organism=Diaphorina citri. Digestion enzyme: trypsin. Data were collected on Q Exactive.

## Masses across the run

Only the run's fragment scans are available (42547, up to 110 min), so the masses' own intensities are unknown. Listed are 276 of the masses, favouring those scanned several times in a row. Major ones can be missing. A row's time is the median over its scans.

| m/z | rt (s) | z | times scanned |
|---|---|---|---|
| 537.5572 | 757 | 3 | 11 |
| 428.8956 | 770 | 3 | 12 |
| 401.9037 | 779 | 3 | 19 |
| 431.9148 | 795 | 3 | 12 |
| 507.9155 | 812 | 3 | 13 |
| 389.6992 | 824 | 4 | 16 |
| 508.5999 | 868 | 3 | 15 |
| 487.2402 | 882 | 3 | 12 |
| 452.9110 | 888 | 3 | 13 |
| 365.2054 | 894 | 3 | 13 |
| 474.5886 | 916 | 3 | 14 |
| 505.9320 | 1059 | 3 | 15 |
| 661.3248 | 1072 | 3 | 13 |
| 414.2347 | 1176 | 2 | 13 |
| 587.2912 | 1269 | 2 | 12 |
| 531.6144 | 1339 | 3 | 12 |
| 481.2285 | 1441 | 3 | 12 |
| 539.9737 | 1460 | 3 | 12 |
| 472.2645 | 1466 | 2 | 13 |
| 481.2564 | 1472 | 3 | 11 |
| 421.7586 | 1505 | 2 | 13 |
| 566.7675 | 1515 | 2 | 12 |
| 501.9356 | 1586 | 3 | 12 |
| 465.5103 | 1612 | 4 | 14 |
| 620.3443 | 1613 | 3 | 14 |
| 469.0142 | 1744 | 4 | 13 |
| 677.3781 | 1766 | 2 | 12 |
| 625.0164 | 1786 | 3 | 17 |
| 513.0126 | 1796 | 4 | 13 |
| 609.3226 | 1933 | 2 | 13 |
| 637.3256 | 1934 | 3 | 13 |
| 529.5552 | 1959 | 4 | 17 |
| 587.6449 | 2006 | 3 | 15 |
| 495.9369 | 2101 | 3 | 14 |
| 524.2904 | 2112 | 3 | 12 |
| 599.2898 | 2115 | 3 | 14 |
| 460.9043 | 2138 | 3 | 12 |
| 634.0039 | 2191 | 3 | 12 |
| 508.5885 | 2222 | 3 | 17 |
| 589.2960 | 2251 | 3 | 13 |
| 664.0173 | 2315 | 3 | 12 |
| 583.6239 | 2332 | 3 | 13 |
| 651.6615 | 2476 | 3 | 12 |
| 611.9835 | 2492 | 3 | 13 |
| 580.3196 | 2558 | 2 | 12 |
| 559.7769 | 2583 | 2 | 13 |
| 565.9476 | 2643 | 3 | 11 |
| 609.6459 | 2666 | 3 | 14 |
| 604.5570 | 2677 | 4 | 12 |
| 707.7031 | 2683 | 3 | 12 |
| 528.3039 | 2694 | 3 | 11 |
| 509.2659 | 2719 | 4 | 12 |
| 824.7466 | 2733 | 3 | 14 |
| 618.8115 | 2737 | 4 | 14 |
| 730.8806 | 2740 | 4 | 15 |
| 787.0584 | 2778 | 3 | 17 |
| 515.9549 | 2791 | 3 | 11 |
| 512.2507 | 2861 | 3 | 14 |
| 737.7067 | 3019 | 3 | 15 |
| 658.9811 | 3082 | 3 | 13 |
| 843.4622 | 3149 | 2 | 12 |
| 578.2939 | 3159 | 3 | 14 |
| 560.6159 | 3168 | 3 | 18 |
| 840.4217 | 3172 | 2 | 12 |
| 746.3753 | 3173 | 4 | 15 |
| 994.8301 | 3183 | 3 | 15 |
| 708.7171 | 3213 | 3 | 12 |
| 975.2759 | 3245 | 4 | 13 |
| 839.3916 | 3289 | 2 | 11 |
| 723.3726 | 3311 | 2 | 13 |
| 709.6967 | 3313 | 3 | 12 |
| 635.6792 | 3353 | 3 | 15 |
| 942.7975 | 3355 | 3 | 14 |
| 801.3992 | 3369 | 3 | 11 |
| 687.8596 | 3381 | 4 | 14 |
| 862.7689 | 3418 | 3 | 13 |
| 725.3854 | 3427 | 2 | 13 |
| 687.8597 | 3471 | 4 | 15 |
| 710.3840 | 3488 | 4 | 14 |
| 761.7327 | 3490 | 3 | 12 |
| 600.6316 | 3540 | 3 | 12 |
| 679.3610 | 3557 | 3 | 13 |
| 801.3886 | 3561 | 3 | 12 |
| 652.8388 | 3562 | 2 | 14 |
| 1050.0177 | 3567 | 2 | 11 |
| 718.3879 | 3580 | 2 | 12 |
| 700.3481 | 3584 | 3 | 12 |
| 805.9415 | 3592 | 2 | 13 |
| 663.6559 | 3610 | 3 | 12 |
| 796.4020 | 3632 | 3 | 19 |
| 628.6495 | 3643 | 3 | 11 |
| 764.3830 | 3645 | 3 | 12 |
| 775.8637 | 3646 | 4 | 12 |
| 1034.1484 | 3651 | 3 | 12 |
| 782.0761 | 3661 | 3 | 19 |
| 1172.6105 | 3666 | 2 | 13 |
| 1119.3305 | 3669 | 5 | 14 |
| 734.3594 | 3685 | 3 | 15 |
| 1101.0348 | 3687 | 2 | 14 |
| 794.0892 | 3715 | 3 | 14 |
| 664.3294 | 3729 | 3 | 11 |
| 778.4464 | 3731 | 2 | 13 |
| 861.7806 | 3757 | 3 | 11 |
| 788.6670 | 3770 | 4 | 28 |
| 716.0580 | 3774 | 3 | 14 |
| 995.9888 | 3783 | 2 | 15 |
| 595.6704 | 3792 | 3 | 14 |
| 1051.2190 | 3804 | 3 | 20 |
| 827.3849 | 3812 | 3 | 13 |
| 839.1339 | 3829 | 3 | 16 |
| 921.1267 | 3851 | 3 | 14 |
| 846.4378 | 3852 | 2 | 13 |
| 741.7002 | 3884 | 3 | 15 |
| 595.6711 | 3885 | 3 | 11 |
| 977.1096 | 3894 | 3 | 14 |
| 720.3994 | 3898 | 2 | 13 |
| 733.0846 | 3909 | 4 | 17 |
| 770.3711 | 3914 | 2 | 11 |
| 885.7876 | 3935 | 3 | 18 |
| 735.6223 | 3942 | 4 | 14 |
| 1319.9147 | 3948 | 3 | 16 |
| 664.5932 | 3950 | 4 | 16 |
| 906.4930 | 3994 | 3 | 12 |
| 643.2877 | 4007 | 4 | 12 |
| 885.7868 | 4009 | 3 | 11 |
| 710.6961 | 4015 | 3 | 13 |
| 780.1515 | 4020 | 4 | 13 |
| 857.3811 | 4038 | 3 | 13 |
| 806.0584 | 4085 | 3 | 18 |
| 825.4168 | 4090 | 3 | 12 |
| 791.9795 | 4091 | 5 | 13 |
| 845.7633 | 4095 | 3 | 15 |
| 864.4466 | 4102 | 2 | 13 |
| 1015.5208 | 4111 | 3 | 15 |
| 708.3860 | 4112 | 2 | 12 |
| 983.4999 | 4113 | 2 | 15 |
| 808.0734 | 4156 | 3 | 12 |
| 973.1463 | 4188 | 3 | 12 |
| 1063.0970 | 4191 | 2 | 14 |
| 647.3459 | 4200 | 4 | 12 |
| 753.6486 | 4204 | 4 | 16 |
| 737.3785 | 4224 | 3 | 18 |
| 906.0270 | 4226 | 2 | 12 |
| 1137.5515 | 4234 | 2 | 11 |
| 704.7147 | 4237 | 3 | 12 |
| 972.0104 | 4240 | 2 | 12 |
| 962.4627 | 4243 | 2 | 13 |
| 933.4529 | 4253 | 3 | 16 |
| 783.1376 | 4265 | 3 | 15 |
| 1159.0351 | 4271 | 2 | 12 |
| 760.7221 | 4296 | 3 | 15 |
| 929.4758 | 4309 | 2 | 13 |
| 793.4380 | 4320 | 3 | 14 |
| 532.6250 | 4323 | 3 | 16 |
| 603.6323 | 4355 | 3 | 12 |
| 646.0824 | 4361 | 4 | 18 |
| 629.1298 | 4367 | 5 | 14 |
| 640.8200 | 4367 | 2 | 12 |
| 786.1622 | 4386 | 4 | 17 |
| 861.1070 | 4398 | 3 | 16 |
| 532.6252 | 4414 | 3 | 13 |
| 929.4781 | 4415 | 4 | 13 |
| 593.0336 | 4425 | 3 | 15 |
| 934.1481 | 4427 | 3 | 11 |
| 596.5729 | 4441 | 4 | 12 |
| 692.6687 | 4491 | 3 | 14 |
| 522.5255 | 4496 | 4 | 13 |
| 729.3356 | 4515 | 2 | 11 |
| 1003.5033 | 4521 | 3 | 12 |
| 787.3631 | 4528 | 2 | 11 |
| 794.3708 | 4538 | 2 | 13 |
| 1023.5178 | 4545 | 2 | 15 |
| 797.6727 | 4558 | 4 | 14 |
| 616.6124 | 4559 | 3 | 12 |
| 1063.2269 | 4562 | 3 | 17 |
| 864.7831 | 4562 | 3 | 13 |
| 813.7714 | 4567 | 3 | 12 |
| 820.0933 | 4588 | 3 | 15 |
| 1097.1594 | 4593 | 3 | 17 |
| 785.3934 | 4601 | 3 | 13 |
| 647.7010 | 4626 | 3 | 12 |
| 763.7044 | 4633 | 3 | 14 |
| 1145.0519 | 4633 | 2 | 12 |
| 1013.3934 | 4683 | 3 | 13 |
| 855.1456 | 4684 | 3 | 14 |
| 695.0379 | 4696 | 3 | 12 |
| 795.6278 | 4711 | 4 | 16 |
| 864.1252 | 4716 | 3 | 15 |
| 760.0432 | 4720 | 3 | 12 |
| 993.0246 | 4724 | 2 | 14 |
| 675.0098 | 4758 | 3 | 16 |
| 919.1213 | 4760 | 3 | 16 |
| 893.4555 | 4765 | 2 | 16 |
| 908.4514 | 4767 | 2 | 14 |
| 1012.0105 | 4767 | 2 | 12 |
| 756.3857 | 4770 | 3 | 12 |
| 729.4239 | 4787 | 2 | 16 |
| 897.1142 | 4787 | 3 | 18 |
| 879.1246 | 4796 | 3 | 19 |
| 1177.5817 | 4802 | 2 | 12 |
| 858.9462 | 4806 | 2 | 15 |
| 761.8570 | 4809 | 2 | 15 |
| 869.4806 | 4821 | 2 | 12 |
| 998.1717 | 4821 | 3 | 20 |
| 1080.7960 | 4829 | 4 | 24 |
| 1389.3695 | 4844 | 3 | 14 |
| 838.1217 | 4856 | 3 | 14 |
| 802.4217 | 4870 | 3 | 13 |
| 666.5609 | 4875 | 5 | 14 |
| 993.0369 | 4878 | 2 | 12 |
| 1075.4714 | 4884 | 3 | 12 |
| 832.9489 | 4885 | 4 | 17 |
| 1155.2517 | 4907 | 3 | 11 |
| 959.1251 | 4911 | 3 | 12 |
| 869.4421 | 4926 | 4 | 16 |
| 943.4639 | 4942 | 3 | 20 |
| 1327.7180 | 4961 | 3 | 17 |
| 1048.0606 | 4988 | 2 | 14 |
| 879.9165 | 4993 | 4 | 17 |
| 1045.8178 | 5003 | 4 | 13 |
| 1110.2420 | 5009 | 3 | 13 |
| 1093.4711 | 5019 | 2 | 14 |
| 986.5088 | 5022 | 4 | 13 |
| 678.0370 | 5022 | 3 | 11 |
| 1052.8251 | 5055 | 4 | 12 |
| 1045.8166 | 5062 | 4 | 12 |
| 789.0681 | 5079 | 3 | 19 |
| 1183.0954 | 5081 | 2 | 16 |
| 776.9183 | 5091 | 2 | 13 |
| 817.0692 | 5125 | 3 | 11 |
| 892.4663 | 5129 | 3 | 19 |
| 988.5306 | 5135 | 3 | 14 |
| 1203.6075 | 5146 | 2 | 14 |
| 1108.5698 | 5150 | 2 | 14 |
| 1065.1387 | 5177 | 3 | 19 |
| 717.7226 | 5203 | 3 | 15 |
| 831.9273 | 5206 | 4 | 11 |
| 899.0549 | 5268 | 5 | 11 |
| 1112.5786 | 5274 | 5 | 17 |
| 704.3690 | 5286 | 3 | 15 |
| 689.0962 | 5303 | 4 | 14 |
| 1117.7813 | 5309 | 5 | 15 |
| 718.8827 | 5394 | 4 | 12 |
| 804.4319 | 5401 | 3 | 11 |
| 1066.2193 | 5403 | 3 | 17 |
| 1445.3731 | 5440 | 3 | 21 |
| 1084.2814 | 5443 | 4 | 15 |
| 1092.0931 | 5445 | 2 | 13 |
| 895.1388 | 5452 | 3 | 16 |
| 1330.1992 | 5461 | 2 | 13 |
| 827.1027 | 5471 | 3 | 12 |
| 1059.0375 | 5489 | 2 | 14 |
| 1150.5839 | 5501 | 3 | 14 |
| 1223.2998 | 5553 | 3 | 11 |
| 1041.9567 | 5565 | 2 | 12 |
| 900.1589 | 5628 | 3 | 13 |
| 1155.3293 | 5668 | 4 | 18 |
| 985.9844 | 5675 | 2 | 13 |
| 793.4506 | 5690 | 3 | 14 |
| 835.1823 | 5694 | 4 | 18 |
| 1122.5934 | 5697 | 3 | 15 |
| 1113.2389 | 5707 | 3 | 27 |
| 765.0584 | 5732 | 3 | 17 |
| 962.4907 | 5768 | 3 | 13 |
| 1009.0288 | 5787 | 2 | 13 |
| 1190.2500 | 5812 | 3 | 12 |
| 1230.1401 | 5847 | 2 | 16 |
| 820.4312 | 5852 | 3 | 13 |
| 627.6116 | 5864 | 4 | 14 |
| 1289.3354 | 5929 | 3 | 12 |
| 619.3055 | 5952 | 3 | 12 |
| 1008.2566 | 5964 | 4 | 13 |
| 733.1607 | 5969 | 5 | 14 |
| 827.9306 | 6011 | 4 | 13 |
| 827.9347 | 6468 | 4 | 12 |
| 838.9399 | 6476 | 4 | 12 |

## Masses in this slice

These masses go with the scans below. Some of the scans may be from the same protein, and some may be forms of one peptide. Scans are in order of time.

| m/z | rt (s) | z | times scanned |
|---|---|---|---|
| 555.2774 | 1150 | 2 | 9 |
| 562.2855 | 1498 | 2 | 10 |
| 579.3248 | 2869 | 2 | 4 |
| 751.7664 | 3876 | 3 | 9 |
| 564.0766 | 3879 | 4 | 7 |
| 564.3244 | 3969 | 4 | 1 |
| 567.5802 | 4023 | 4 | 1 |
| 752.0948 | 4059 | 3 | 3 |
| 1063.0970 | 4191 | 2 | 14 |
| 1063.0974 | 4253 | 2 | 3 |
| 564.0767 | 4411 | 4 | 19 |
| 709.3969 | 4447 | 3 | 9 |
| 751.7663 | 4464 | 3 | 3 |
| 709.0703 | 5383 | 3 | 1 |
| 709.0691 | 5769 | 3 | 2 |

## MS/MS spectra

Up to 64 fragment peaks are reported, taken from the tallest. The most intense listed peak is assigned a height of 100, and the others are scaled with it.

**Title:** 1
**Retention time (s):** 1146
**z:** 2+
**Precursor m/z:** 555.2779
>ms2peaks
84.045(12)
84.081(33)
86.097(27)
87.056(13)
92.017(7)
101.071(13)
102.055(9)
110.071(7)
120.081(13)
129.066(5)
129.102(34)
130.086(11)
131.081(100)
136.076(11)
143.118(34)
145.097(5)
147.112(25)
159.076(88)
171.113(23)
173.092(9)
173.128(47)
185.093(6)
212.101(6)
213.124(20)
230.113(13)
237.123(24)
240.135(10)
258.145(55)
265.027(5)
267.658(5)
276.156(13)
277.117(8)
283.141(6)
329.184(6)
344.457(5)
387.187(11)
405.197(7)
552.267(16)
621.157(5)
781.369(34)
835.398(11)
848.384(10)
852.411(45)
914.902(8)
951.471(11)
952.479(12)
Best hit: SAVATQFEEK
Conf.: confident, 99%
From: Uncharacterized protein LOC103508016 (LOC103508016, A0A1S3CZ45)
Ion assignments: 147.11 y1+, 276.16 y2+, 405.20 y3+, 552.27 y4+, 781.37 y6+, 852.41 y7+, 951.47 y8+, 159.08 b2+, 258.15 b3+, 329.18 b4+, 129.10 y1-H2O+, 130.09 y1-NH3+, 387.19 y3-H2O+, 240.14 b3-H2O+, 131.08 a2+, 143.12 internal-AV-CO, 145.10 internal-AT-CO, 171.11 internal-AV, 173.09 internal-AT, 212.10 internal-TQ-H2O, 230.11 internal-TQ, 277.12 internal-FE, 84.05 imm(E-H2O), 84.08 imm(K-NH3), 101.07 imm(Q), 102.06 imm(E), 120.08 imm(F), 952.48 y8+ isotope

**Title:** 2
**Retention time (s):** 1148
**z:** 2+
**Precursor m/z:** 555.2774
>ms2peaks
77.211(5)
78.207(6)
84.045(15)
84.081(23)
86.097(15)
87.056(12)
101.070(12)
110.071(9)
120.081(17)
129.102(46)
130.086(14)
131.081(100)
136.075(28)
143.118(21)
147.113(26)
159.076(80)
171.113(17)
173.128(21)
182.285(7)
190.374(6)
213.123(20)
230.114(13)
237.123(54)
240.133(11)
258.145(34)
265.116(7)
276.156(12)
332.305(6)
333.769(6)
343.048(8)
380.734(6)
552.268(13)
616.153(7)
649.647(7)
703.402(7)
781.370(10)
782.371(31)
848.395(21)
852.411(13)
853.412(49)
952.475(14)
The same precursor as scan 1 and at about the same time. Recurring here: scan 1's b2+, b3+, y1+, y2+, y4+, y6+ and y7+.
Best hit: SAVATQFEEK
Conf.: confident, 99%
From: Uncharacterized protein LOC103508016 (LOC103508016, A0A1S3CZ45)
Ion assignments: 147.11 y1+, 276.16 y2+, 552.27 y4+, 781.37 y6+, 852.41 y7+, 159.08 b2+, 258.15 b3+, 129.10 y1-H2O+, 130.09 y1-NH3+, 240.13 b3-H2O+, 131.08 a2+, 84.05 imm(E-H2O), 84.08 imm(K-NH3), 101.07 imm(Q), 120.08 imm(F)

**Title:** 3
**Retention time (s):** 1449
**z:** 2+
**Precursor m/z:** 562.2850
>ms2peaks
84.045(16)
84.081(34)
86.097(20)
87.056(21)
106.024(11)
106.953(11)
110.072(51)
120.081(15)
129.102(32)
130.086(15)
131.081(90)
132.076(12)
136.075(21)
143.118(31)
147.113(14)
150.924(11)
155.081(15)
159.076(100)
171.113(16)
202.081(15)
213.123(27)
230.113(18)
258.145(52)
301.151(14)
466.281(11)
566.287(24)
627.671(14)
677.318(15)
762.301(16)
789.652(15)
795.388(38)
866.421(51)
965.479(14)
Best hit: SAVATQFE(me)EK
Conf.: possible, 45%
Close rivals: SAVATQFEE(me)K (possible, 45%)
The fragments leave the site open.
From: Uncharacterized protein LOC103508016 (LOC103508016, A0A1S3CZ45)
Ion assignments (first sequence): 147.11 y1+, 566.29 y4+, 795.39 y6+, 866.42 y7+, 159.08 b2+, 258.15 b3+, 129.10 y1-H2O+, 130.09 y1-NH3+, 677.32 y5-NH3+, 131.08 a2+, 143.12 internal-AV-CO, 171.11 internal-AV, 230.11 internal-TQ, 301.15 internal-ATQ, 84.05 imm(E-H2O), 84.08 imm(K-NH3), 120.08 imm(F)

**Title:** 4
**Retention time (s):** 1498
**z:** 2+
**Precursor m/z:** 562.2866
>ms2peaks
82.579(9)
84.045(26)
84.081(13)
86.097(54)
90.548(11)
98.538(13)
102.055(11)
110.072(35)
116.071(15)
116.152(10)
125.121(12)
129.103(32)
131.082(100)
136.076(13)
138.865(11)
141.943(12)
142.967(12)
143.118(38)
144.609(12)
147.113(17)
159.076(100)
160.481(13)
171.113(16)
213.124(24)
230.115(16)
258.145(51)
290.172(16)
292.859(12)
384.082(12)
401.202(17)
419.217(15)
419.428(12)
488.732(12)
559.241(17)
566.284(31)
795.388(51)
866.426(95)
Relative to scan 1, this peptide measures about 14.02 Da heavier. Recurring here: scan 1's b2+, b3+ and y1+. Moved by the same mass: scan 1's y2+ to 290.17, y3+ to 419.22, y4+ to 566.28, y6+ to 795.39, y7+ to 866.43.
Best hit: SAVATQFEE(me)K
Conf.: probable, 85%
From: Uncharacterized protein LOC103508016 (LOC103508016, A0A1S3CZ45)
Ion assignments: 147.11 y1+, 290.17 y2+, 419.22 y3+, 566.28 y4+, 795.39 y6+, 866.43 y7+, 159.08 b2+, 258.15 b3+, 129.10 y1-H2O+, 401.20 y3-H2O+, 131.08 a2+, 143.12 internal-AV-CO, 171.11 internal-AV, 230.12 internal-TQ, 84.05 imm(E-H2O), 84.08 imm(K-NH3), 102.06 imm(E)

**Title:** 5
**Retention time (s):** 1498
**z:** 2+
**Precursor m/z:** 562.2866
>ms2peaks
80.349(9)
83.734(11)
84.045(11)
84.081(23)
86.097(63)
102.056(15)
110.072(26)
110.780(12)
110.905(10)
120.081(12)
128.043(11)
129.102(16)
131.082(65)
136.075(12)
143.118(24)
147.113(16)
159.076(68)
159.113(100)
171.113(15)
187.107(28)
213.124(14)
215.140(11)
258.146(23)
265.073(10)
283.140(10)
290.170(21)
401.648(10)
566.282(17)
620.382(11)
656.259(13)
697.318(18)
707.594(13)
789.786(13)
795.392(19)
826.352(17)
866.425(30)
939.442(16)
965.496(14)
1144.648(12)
The same precursor as scan 4 and at about the same time. The peaks in common include scan 4's b2+, b3+, y1+, y2+, y4+, y6+ and y7+.
Best hit: SAVATQFEE(me)K
Conf.: probable, 85%
From: Uncharacterized protein LOC103508016 (LOC103508016, A0A1S3CZ45)
Ion assignments: 147.11 y1+, 290.17 y2+, 566.28 y4+, 795.39 y6+, 866.43 y7+, 965.50 y8+, 159.08 b2+, 258.15 b3+, 129.10 y1-H2O+, 131.08 a2+, 84.05 imm(E-H2O), 84.08 imm(K-NH3), 102.06 imm(E), 120.08 imm(F)

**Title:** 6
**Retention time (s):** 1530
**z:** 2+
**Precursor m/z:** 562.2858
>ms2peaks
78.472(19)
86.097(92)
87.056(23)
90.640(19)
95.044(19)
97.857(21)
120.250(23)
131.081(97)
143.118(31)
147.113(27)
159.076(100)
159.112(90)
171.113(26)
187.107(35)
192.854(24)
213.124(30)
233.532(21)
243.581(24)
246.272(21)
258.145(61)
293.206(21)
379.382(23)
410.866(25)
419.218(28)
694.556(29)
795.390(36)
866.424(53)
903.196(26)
Best hit: SAVATQFE(me)EK
Conf.: possible, 45%
Close rivals: SAVATQFEE(me)K (possible, 45%)
The fragments leave the site open.
From: Uncharacterized protein LOC103508016 (LOC103508016, A0A1S3CZ45)
Ion assignments (first sequence): 147.11 y1+, 419.22 y3+, 795.39 y6+, 866.42 y7+, 159.08 b2+, 258.15 b3+, 131.08 a2+

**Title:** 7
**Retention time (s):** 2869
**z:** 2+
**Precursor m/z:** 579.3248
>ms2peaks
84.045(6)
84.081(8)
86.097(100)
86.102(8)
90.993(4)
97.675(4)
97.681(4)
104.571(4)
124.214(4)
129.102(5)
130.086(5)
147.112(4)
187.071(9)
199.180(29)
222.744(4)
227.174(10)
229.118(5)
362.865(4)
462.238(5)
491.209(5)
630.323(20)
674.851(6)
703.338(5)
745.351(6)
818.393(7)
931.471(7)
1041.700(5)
Best hit: ILIDLVNDDK
Conf.: probable, 90%
From: Uncharacterized protein LOC103508016 (LOC103508016, A0A1S3CZ45)
Ion assignments: 147.11 y1+, 491.21 y4+, 818.39 y7+, 931.47 y8+, 227.17 b2+, 129.10 y1-H2O+, 130.09 y1-NH3+, 199.18 a2+, 229.12 internal-ID, 84.08 imm(K-NH3), 86.10 imm(L/I)

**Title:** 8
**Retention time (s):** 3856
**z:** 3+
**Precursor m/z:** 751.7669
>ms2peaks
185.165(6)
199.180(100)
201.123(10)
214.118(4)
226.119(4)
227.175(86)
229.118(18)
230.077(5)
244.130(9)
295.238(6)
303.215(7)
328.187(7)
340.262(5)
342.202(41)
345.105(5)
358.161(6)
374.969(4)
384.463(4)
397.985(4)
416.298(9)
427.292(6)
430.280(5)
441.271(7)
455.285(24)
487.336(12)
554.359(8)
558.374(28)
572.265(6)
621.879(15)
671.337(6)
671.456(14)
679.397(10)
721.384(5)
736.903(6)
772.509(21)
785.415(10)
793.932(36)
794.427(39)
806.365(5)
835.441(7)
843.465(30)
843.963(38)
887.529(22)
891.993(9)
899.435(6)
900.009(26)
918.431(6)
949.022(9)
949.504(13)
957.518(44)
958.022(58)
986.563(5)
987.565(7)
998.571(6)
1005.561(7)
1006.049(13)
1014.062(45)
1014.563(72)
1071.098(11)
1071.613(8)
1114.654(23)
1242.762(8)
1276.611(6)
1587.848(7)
Best hit: ILIDLVNDDKVQDTLAALRK
Conf.: confident, 99%
From: Uncharacterized protein LOC103508016 (LOC103508016, A0A1S3CZ45)
Ion assignments: 303.22 y2+, 416.30 y3+, 487.34 y4+, 558.37 y5+, 671.46 y6+, 772.51 y7+, 887.53 y8+, 1114.65 y10+, 1242.76 y11+, 621.88 y11++, 679.40 y12++, 736.90 y13++, 793.93 y14++, 843.47 y15++, 900.01 y16++, 957.52 y17++, 1014.06 y18++, 227.18 b2+, 340.26 b3+, 455.29 b4+, 998.57 y9-NH3+, 785.42 y14-NH3++, 949.02 y17-NH3++, 1005.56 y18-NH3++, 199.18 a2+, 427.29 a4+, 201.12 internal-ID-CO, 214.12 internal-VN, 229.12 internal-ID, 230.08 internal-ND, 244.13 internal-DK, 328.19 internal-DLV, 342.20 internal-LID, 345.11 internal-NDD, 441.27 internal-IDLV, 794.43 y14++ isotope, 843.96 y15++ isotope, 958.02 y17++ isotope, 1014.56 y18++ isotope

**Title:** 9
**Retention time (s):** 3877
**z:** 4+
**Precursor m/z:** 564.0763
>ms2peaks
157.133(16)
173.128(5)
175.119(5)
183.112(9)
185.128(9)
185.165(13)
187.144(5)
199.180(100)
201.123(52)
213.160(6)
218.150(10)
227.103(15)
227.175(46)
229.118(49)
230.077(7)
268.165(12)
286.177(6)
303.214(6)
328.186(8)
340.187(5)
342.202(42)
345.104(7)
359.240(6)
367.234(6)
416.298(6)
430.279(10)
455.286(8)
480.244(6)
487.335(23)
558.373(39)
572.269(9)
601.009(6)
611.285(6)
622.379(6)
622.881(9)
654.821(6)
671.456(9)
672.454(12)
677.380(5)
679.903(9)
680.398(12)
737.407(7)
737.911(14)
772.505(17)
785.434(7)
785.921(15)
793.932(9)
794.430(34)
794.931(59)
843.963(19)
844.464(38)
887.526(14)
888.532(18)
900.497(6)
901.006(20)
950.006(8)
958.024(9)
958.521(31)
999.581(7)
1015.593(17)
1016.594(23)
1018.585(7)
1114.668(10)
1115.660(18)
The same neutral mass as scan 8, at another charge and at about the same time. Shared peaks include that scan's y2+, y3+, y4+, y5+, y6+, y7+, y8+ and y14++.
Best hit: ILIDLVNDDKVQDTLAALRK
Conf.: confident, 99%
From: Uncharacterized protein LOC103508016 (LOC103508016, A0A1S3CZ45)
Ion assignments: 303.21 y2+, 416.30 y3+, 487.34 y4+, 558.37 y5+, 671.46 y6+, 772.51 y7+, 887.53 y8+, 1015.59 y9+, 793.93 y14++, 227.18 b2+, 455.29 b4+, 199.18 a2+, 268.17 internal-TLA-H2O, 286.18 internal-TLA, 328.19 internal-DLV, 342.20 internal-LID, 345.10 internal-NDD

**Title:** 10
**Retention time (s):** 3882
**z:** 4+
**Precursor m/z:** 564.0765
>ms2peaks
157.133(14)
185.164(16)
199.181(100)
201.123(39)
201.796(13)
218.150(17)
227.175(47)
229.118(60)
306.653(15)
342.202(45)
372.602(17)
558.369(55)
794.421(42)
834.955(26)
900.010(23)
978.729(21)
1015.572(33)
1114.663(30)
Same precursor as scan 9 and at about the same time. Recurring here: scan 9's b2+, y5+ and y9+.
Best hit: ILIDLVNDDKVQDTLAALRK
Conf.: probable, 90%
From: Uncharacterized protein LOC103508016 (LOC103508016, A0A1S3CZ45)
Ion assignments: 558.37 y5+, 1015.57 y9+, 1114.66 y10+, 900.01 y16++, 227.18 b2+, 834.96 y15-NH3++, 199.18 a2+, 201.12 internal-ID-CO, 229.12 internal-ID, 342.20 internal-LID

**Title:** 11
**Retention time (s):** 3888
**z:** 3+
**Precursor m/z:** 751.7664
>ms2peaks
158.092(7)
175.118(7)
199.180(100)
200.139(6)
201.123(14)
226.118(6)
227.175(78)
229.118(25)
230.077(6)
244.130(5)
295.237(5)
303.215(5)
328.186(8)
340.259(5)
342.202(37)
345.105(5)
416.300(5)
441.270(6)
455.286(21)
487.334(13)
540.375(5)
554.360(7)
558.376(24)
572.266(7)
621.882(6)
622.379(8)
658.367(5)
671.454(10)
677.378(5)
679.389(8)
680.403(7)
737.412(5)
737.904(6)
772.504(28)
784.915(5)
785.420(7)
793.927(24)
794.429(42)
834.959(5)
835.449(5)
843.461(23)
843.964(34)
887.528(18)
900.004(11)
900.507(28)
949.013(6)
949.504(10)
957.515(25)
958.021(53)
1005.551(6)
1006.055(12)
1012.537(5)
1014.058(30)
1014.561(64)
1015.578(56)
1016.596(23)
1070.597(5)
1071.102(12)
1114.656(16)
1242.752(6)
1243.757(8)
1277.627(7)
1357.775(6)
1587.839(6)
Same neutral mass as scan 10, in a different charge state and at about the same time. Recurring here: scan 10's b2+, y5+, y9+, y10+ and y16++.
Best hit: ILIDLVNDDKVQDTLAALRK
Conf.: confident, 99%
From: Uncharacterized protein LOC103508016 (LOC103508016, A0A1S3CZ45)
Ion assignments: 303.22 y2+, 416.30 y3+, 487.33 y4+, 558.38 y5+, 671.45 y6+, 772.50 y7+, 887.53 y8+, 1015.58 y9+, 1114.66 y10+, 1242.75 y11+, 621.88 y11++, 1357.78 y12+, 679.39 y12++, 793.93 y14++, 843.46 y15++, 900.00 y16++, 957.52 y17++, 1014.06 y18++, 1070.60 y19++, 227.18 b2+, 340.26 b3+, 455.29 b4+, 200.14 y3-NH3++, 784.92 y14-H2O++, 785.42 y14-NH3++, 1005.55 y18-NH3++, 199.18 a2+, 201.12 internal-ID-CO, 229.12 internal-ID, 230.08 internal-ND, 244.13 internal-DK, 328.19 internal-DLV, 342.20 internal-LID, 345.11 internal-NDD, 441.27 internal-IDLV, 622.38 y11++ isotope, 794.43 y14++ isotope, 843.96 y15++ isotope, 958.02 y17++ isotope, 1006.06 y18-NH3++ isotope, 1014.56 y18++ isotope, 1071.10 y19++ isotope, 1243.76 y11+ isotope

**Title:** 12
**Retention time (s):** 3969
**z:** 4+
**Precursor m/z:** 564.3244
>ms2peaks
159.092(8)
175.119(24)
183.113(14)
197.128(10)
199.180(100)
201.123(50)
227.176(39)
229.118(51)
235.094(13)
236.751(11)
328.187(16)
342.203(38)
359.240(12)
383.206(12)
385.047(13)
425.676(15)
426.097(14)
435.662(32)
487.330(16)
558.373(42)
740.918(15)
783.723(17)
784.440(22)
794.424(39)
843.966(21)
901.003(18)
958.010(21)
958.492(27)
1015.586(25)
Compared with scan 8, this peptide measures about 0.99 Da heavier. Shared peaks include that scan's b2+, y4+ and y5+. Shifted by that mass, divided by the ion's charge: scan 8's y14++ to 794.42, y15++ to 843.97, y17++ to 958.01.
Best hit: ILIDLVN(deam)DDKVQDTLAALRK
Conf.: probable, 85%
From: Uncharacterized protein LOC103508016 (LOC103508016, A0A1S3CZ45)
Ion assignments: 487.33 y4+, 558.37 y5+, 1015.59 y9+, 794.42 y14++, 843.97 y15++, 958.01 y17++, 227.18 b2+, 199.18 a2+, 201.12 internal-ID-CO, 229.12 internal-ID, 328.19 internal-DLV, 342.20 internal-LID

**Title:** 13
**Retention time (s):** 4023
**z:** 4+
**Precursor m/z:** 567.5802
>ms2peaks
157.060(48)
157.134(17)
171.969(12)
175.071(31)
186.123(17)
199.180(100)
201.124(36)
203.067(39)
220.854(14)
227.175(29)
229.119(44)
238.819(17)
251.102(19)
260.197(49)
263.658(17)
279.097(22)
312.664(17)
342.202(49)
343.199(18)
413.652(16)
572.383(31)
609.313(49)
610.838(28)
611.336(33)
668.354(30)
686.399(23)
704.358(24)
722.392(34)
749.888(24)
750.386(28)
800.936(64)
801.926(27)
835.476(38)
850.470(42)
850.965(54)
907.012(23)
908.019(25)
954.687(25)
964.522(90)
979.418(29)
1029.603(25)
Best hit: ILIDLVNDDKVQDTLAALR(me)K
Conf.: unlikely, 35%
From: Uncharacterized protein LOC103508016 (LOC103508016, A0A1S3CZ45), if the peptide is right
Ion assignments: 572.38 y5+, 1029.60 y9+, 686.40 y12++, 800.94 y14++, 850.47 y15++, 907.01 y16++, 964.52 y17++, 227.18 b2+, 610.84 b11-H2O++, 611.34 b11-NH3++, 199.18 a2+, 342.20 internal-LID, 343.20 internal-DKV, 850.97 y15++ isotope

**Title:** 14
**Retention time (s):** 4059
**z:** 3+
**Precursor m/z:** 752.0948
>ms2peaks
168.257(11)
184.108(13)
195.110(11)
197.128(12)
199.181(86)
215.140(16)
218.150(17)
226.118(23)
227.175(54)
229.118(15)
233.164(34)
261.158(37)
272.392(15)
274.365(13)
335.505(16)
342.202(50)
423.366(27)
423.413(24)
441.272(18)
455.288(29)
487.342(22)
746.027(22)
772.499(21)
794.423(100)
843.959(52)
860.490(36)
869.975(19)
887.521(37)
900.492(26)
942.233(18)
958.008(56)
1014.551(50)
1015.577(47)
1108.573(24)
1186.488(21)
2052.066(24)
Same neutral mass as scan 12, in a different charge state. The peaks in common include that scan's b2+, y4+, y9+, y14++, y15++ and y17++.
Best hit: ILIDLVN(deam)DDKVQDTLAALRK
Conf.: likely, 80%
From: Uncharacterized protein LOC103508016 (LOC103508016, A0A1S3CZ45), if the peptide is right
Ion assignments: 487.34 y4+, 772.50 y7+, 887.52 y8+, 1015.58 y9+, 794.42 y14++, 843.96 y15++, 900.49 y16++, 958.01 y17++, 1014.55 y18++, 227.18 b2+, 455.29 b4+, 199.18 a2+, 197.13 internal-TL-H2O, 215.14 internal-TL, 229.12 internal-ID, 342.20 internal-LID, 441.27 internal-IDLV

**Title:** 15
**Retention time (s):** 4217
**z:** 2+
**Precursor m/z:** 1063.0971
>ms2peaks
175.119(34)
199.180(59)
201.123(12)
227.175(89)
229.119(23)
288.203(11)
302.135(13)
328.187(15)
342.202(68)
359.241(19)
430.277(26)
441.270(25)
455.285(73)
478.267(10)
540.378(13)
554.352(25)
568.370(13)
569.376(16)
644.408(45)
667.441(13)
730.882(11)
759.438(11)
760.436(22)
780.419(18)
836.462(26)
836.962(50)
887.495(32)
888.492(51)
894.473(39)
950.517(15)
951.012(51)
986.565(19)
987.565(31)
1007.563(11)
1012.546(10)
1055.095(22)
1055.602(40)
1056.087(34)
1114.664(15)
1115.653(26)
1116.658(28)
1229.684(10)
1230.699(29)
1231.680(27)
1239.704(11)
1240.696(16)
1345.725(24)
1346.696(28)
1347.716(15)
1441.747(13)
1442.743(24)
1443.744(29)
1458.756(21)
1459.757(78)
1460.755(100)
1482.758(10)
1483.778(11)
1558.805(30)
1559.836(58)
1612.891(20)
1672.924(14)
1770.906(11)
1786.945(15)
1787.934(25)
Compared with scan 9, this peptide measures about 128.10 Da lighter. Shared peaks include scan 9's b2+ and b4+. Shifted by that mass: scan 9's y2+ to 175.12 (y1+ here), y3+ to 288.20 (y2+ here), y4+ to 359.24 (y3+ here), y5+ to 430.28 (y4+ here), y7+ to 644.41 (y6+ here).
Best hit: ILIDLVNDDKVQDTLAALR
Conf.: confident, 99%
From: Uncharacterized protein LOC103508016 (LOC103508016, A0A1S3CZ45)
Ion assignments: 175.12 y1+, 288.20 y2+, 359.24 y3+, 430.28 y4+, 644.41 y6+, 759.44 y7+, 887.50 y8+, 986.57 y9+, 1114.66 y10+, 1229.68 y11+, 1458.76 y13+, 227.18 b2+, 455.29 b4+, 568.37 b5+, 667.44 b6+, 199.18 a2+, 540.38 a5+, 328.19 internal-DLV, 342.20 internal-LID, 441.27 internal-IDLV

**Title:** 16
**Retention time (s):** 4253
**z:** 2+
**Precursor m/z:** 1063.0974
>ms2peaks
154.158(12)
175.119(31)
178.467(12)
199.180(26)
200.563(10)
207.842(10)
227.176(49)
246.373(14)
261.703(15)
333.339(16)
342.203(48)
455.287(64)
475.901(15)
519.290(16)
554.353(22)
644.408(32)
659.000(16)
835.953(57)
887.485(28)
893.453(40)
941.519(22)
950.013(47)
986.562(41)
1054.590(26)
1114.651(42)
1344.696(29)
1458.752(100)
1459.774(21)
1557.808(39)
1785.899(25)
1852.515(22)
The same precursor as scan 15. The peaks in common include that scan's b2+, b4+, y1+, y6+, y8+, y9+, y10+ and y13+.
Best hit: ILIDLVNDDKVQDTLAALR
Conf.: confident, 99%
From: Uncharacterized protein LOC103508016 (LOC103508016, A0A1S3CZ45)
Ion assignments: 175.12 y1+, 644.41 y6+, 887.49 y8+, 986.56 y9+, 1114.65 y10+, 1344.70 y12+, 1458.75 y13+, 1557.81 y14+, 835.95 y15++, 1785.90 y16+, 950.01 y17++, 227.18 b2+, 455.29 b4+, 199.18 a2+, 1054.59 parent-NH3++, 342.20 internal-LID

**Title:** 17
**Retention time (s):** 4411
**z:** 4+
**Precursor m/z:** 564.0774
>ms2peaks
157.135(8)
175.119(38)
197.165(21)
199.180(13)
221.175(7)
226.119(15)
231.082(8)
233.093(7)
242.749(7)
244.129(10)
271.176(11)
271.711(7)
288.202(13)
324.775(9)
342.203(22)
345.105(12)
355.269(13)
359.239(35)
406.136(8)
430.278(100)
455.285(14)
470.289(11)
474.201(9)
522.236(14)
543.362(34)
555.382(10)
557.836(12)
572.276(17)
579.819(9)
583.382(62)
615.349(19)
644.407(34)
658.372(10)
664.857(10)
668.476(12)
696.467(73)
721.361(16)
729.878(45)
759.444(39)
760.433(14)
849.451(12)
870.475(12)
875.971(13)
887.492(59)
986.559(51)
Compared with scan 16, this peptide measures about 128.10 Da heavier. Recurring here: that scan's y1+, y6+, y8+ and y9+. Moved by the same mass: scan 16's b2+ to 355.27 (b3+ here), b4+ to 583.38 (b5+ here).
Best hit: KILIDLVNDDKVQDTLAALR
Conf.: confident, 99%
From: Uncharacterized protein LOC103508016 (LOC103508016, A0A1S3CZ45)
Ion assignments: 175.12 y1+, 288.20 y2+, 359.24 y3+, 430.28 y4+, 543.36 y5+, 644.41 y6+, 759.44 y7+, 887.49 y8+, 986.56 y9+, 557.84 y10++, 615.35 y11++, 729.88 y13++, 355.27 b3+, 583.38 b5+, 696.47 b6+, 455.29 b8++, 271.18 y2-NH3+, 870.48 y8-NH3+, 721.36 y13-NH3++, 555.38 a5+, 244.13 internal-DK, 342.20 internal-LID, 345.11 internal-NDD

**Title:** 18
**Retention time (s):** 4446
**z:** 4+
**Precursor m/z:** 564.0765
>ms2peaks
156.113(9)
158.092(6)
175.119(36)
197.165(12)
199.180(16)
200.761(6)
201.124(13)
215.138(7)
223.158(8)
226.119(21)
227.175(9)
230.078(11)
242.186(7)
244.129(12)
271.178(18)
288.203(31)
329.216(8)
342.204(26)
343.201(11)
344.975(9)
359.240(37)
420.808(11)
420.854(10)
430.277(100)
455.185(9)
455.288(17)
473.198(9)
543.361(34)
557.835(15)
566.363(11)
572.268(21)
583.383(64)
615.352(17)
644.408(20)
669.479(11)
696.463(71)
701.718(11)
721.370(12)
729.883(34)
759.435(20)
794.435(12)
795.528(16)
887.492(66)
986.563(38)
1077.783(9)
The same precursor as scan 17. The peaks in common include that scan's y5+, y6+, y7+, y8+, y9+, y10++, y11++ and y13++.
Best hit: KILIDLVNDDKVQDTLAALR
Conf.: confident, 99%
From: Uncharacterized protein LOC103508016 (LOC103508016, A0A1S3CZ45)
Ion assignments: 175.12 y1+, 288.20 y2+, 359.24 y3+, 430.28 y4+, 543.36 y5+, 644.41 y6+, 759.44 y7+, 887.49 y8+, 986.56 y9+, 557.84 y10++, 615.35 y11++, 729.88 y13++, 242.19 b2+, 583.38 b5+, 696.46 b6+, 795.53 b7+, 455.29 b8++, 158.09 y1-NH3+, 271.18 y2-NH3+, 721.37 y13-NH3++, 199.18 internal-IL-CO, 215.14 internal-TL, 227.18 internal-IL, 230.08 internal-ND, 244.13 internal-DK, 342.20 internal-LID, 473.20 internal-NDDK

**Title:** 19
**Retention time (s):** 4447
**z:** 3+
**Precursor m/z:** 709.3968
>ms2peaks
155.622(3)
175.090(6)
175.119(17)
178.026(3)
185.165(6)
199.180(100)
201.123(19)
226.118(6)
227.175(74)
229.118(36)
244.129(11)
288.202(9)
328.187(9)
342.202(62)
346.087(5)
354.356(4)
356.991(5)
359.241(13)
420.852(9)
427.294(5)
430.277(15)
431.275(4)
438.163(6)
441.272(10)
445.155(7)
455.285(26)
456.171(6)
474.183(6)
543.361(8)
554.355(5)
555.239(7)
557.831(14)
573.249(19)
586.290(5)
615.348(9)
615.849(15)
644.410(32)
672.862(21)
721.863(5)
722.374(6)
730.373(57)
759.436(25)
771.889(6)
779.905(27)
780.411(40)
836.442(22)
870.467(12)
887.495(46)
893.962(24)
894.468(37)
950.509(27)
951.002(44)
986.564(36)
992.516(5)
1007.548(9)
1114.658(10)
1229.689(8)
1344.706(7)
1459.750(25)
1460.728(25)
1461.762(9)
Against scan 16, the neutral mass is about 0.99 Da heavier. The peaks in common include that scan's b2+, b4+, y1+, y6+, y8+, y9+, y10+ and y12+. Shifted by that mass, divided by the ion's charge: that scan's y13+ to 1459.75, y15++ to 836.44, y17++ to 950.51.
Best hit: ILIDLVN(deam)DDKVQDTLAALR
Conf.: confident, 99%
From: Uncharacterized protein LOC103508016 (LOC103508016, A0A1S3CZ45)
Ion assignments: 175.12 y1+, 288.20 y2+, 359.24 y3+, 430.28 y4+, 543.36 y5+, 644.41 y6+, 759.44 y7+, 887.50 y8+, 986.56 y9+, 1114.66 y10+, 557.83 y10++, 1229.69 y11+, 615.35 y11++, 1344.71 y12+, 672.86 y12++, 1459.75 y13+, 730.37 y13++, 779.91 y14++, 836.44 y15++, 893.96 y16++, 950.51 y17++, 227.18 b2+, 455.29 b4+, 870.47 y8-NH3+, 721.86 y13-NH3++, 199.18 a2+, 427.29 a4+, 201.12 internal-ID-CO, 229.12 internal-ID, 244.13 internal-DK, 328.19 internal-DLV, 342.20 internal-LID, 346.09 internal-N(deam)DD, 441.27 internal-IDLV, 445.16 internal-VN(deam)DD, 474.18 internal-N(deam)DDK, 780.41 y14++ isotope, 894.47 y16++ isotope, 951.00 y17++ isotope

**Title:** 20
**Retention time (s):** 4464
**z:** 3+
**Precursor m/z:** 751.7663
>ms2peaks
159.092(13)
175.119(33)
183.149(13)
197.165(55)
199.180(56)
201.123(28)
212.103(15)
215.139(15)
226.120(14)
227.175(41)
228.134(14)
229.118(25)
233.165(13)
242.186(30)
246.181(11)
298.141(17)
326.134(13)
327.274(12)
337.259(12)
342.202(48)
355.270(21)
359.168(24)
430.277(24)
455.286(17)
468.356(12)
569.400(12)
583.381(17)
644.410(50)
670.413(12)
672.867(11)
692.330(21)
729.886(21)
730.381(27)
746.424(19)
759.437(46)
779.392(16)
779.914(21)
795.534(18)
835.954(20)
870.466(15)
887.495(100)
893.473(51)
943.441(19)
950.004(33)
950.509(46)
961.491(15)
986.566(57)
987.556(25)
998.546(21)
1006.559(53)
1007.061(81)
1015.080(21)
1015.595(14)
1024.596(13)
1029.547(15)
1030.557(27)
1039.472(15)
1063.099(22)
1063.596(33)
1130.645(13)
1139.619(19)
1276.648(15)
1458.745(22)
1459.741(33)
Same neutral mass as scan 18, in a different charge state and at about the same time. Shared peaks include scan 18's b8++, y1+, y4+, y6+, y7+, y8+, y9+ and y13++.
Best hit: KILIDLVNDDKVQDTLAALR
Conf.: confident, 99%
From: Uncharacterized protein LOC103508016 (LOC103508016, A0A1S3CZ45)
Ion assignments: 175.12 y1+, 430.28 y4+, 644.41 y6+, 759.44 y7+, 887.50 y8+, 986.57 y9+, 672.87 y12++, 1458.75 y13+, 729.89 y13++, 835.95 y15++, 893.47 y16++, 950.00 y17++, 1006.56 y18++, 1063.10 y19++, 242.19 b2+, 355.27 b3+, 468.36 b4+, 583.38 b5+, 795.53 b7+, 455.29 b8++, 1024.60 b9+, 1139.62 b10+, 870.47 y8-NH3+, 337.26 b3-H2O+, 327.27 a3+, 199.18 internal-IL-CO, 201.12 internal-ID-CO, 215.14 internal-TL, 227.18 internal-IL, 228.13 internal-VQ, 229.12 internal-ID, 342.20 internal-LID, 730.38 y13++ isotope, 950.51 y17++ isotope, 1007.06 y18++ isotope, 1063.60 y19++ isotope, 1459.74 y13+ isotope

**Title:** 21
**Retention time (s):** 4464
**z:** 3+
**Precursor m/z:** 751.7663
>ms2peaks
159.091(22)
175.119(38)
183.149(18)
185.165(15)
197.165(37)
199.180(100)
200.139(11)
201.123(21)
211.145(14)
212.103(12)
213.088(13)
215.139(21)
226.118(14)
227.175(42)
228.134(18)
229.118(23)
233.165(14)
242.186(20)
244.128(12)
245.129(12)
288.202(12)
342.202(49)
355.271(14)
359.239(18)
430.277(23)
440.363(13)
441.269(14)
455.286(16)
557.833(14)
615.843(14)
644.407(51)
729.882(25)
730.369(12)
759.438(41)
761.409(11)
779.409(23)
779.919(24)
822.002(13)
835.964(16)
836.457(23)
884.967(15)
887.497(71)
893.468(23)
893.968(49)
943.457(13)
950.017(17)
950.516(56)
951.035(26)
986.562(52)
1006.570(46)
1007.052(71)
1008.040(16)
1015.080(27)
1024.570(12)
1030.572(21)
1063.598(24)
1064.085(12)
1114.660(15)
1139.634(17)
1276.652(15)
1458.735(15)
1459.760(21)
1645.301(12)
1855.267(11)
The same precursor as scan 20 and at about the same time. The peaks in common include scan 20's y8+, y9+, y13+, y13++, y15++, y16++, y17++ and y18++.
Best hit: KILIDLVNDDKVQDTLAALR
Conf.: confident, 99%
From: Uncharacterized protein LOC103508016 (LOC103508016, A0A1S3CZ45)
Ion assignments: 175.12 y1+, 288.20 y2+, 359.24 y3+, 430.28 y4+, 644.41 y6+, 759.44 y7+, 887.50 y8+, 986.56 y9+, 1114.66 y10+, 557.83 y10++, 1458.74 y13+, 729.88 y13++, 779.41 y14++, 835.96 y15++, 893.47 y16++, 950.02 y17++, 1006.57 y18++, 242.19 b2+, 355.27 b3+, 455.29 b8++, 1139.63 b10+, 884.97 y16-NH3++, 342.20 internal-LID, 441.27 internal-IDLV, 893.97 y16++ isotope

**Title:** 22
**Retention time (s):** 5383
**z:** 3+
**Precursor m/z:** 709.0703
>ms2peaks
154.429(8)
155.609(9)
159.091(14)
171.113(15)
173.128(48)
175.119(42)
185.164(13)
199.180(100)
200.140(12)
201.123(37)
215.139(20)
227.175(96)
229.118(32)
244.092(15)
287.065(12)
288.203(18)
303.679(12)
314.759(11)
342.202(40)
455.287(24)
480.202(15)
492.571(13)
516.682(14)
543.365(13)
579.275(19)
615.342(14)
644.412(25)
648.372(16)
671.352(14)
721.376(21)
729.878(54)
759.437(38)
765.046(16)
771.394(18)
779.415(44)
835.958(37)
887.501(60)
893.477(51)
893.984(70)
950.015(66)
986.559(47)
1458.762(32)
The same neutral mass as scan 16, at another charge, but 19 min later. Shared peaks include that scan's b4+, y1+, y6+, y8+, y9+, y13+, y15++ and y17++.
Best hit: ILIDLVNDDKVQDTLAALR
Conf.: confident, 99%
From: Uncharacterized protein LOC103508016 (LOC103508016, A0A1S3CZ45)
Ion assignments: 175.12 y1+, 288.20 y2+, 543.37 y5+, 644.41 y6+, 759.44 y7+, 887.50 y8+, 986.56 y9+, 615.34 y11++, 1458.76 y13+, 729.88 y13++, 779.42 y14++, 835.96 y15++, 893.48 y16++, 950.02 y17++, 227.18 b2+, 455.29 b4+, 721.38 y13-NH3++, 199.18 a2+, 201.12 internal-ID-CO, 215.14 internal-TL, 229.12 internal-ID, 244.09 internal-QD, 342.20 internal-LID, 893.98 y16++ isotope

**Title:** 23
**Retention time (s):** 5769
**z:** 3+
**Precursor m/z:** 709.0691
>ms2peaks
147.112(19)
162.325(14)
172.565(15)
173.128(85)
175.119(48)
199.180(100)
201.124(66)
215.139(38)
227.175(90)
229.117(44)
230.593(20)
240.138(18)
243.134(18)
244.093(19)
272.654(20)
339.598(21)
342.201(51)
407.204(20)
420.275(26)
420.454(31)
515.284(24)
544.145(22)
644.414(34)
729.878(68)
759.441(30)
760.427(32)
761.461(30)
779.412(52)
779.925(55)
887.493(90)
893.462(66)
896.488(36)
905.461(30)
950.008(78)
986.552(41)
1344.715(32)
The same precursor as scan 22, but 6 min later. The peaks in common include that scan's y6+, y7+, y8+, y9+, y13++, y14++, y16++ and y17++.
Best hit: ILIDLVNDDKVQDTLAALR
Conf.: confident, 99%
From: Uncharacterized protein LOC103508016 (LOC103508016, A0A1S3CZ45)
Ion assignments: 175.12 y1+, 644.41 y6+, 759.44 y7+, 887.49 y8+, 986.55 y9+, 1344.72 y12+, 729.88 y13++, 779.41 y14++, 893.46 y16++, 950.01 y17++, 227.18 b2+, 199.18 a2+, 201.12 internal-ID-CO, 215.14 internal-TL, 229.12 internal-ID, 244.09 internal-QD, 342.20 internal-LID

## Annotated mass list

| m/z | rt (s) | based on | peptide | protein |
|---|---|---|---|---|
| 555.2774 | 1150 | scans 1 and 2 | SAVATQFEEK | Uncharacterized protein LOC103508016 (A0A1S3CZ45) |
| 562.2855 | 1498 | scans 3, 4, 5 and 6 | SAVATQFEE(me)K | Uncharacterized protein LOC103508016 (A0A1S3CZ45) |
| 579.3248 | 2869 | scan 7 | ILIDLVNDDK | Uncharacterized protein LOC103508016 (A0A1S3CZ45) |
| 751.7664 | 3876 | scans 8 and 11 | ILIDLVNDDKVQDTLAALRK | Uncharacterized protein LOC103508016 (A0A1S3CZ45) |
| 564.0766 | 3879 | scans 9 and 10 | ILIDLVNDDKVQDTLAALRK | Uncharacterized protein LOC103508016 (A0A1S3CZ45) |
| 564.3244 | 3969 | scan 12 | ILIDLVN(deam)DDKVQDTLAALRK | Uncharacterized protein LOC103508016 (A0A1S3CZ45) |
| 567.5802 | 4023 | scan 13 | ILIDLVNDDKVQDTLAALR(me)K (only a guess) | Uncharacterized protein LOC103508016 (A0A1S3CZ45), if the peptide is right |
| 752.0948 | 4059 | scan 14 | ILIDLVN(deam)DDKVQDTLAALRK (uncertain) | Uncharacterized protein LOC103508016 (A0A1S3CZ45), if the peptide is right |
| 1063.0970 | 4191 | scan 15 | ILIDLVNDDKVQDTLAALR | Uncharacterized protein LOC103508016 (A0A1S3CZ45) |
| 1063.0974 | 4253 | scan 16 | ILIDLVNDDKVQDTLAALR | Uncharacterized protein LOC103508016 (A0A1S3CZ45) |
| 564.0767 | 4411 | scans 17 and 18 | KILIDLVNDDKVQDTLAALR | Uncharacterized protein LOC103508016 (A0A1S3CZ45) |
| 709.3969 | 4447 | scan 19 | ILIDLVN(deam)DDKVQDTLAALR | Uncharacterized protein LOC103508016 (A0A1S3CZ45) |
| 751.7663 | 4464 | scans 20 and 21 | KILIDLVNDDKVQDTLAALR | Uncharacterized protein LOC103508016 (A0A1S3CZ45) |
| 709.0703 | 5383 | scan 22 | ILIDLVNDDKVQDTLAALR | Uncharacterized protein LOC103508016 (A0A1S3CZ45) |
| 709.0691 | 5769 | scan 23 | ILIDLVNDDKVQDTLAALR | Uncharacterized protein LOC103508016 (A0A1S3CZ45) |

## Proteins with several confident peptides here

- Scans 1, 2, 3, 4, 5, 6, 7, 8, 9, 10, 11, 12, 15, 16, 17, 18, 19, 20, 21, 22 and 23: 5 peptides of Uncharacterized protein LOC103508016 (LOC103508016, A0A1S3CZ45). These scans cover residues 56-65 and 68-88 of its 115 residues. Scans 13 and 14 may belong here too.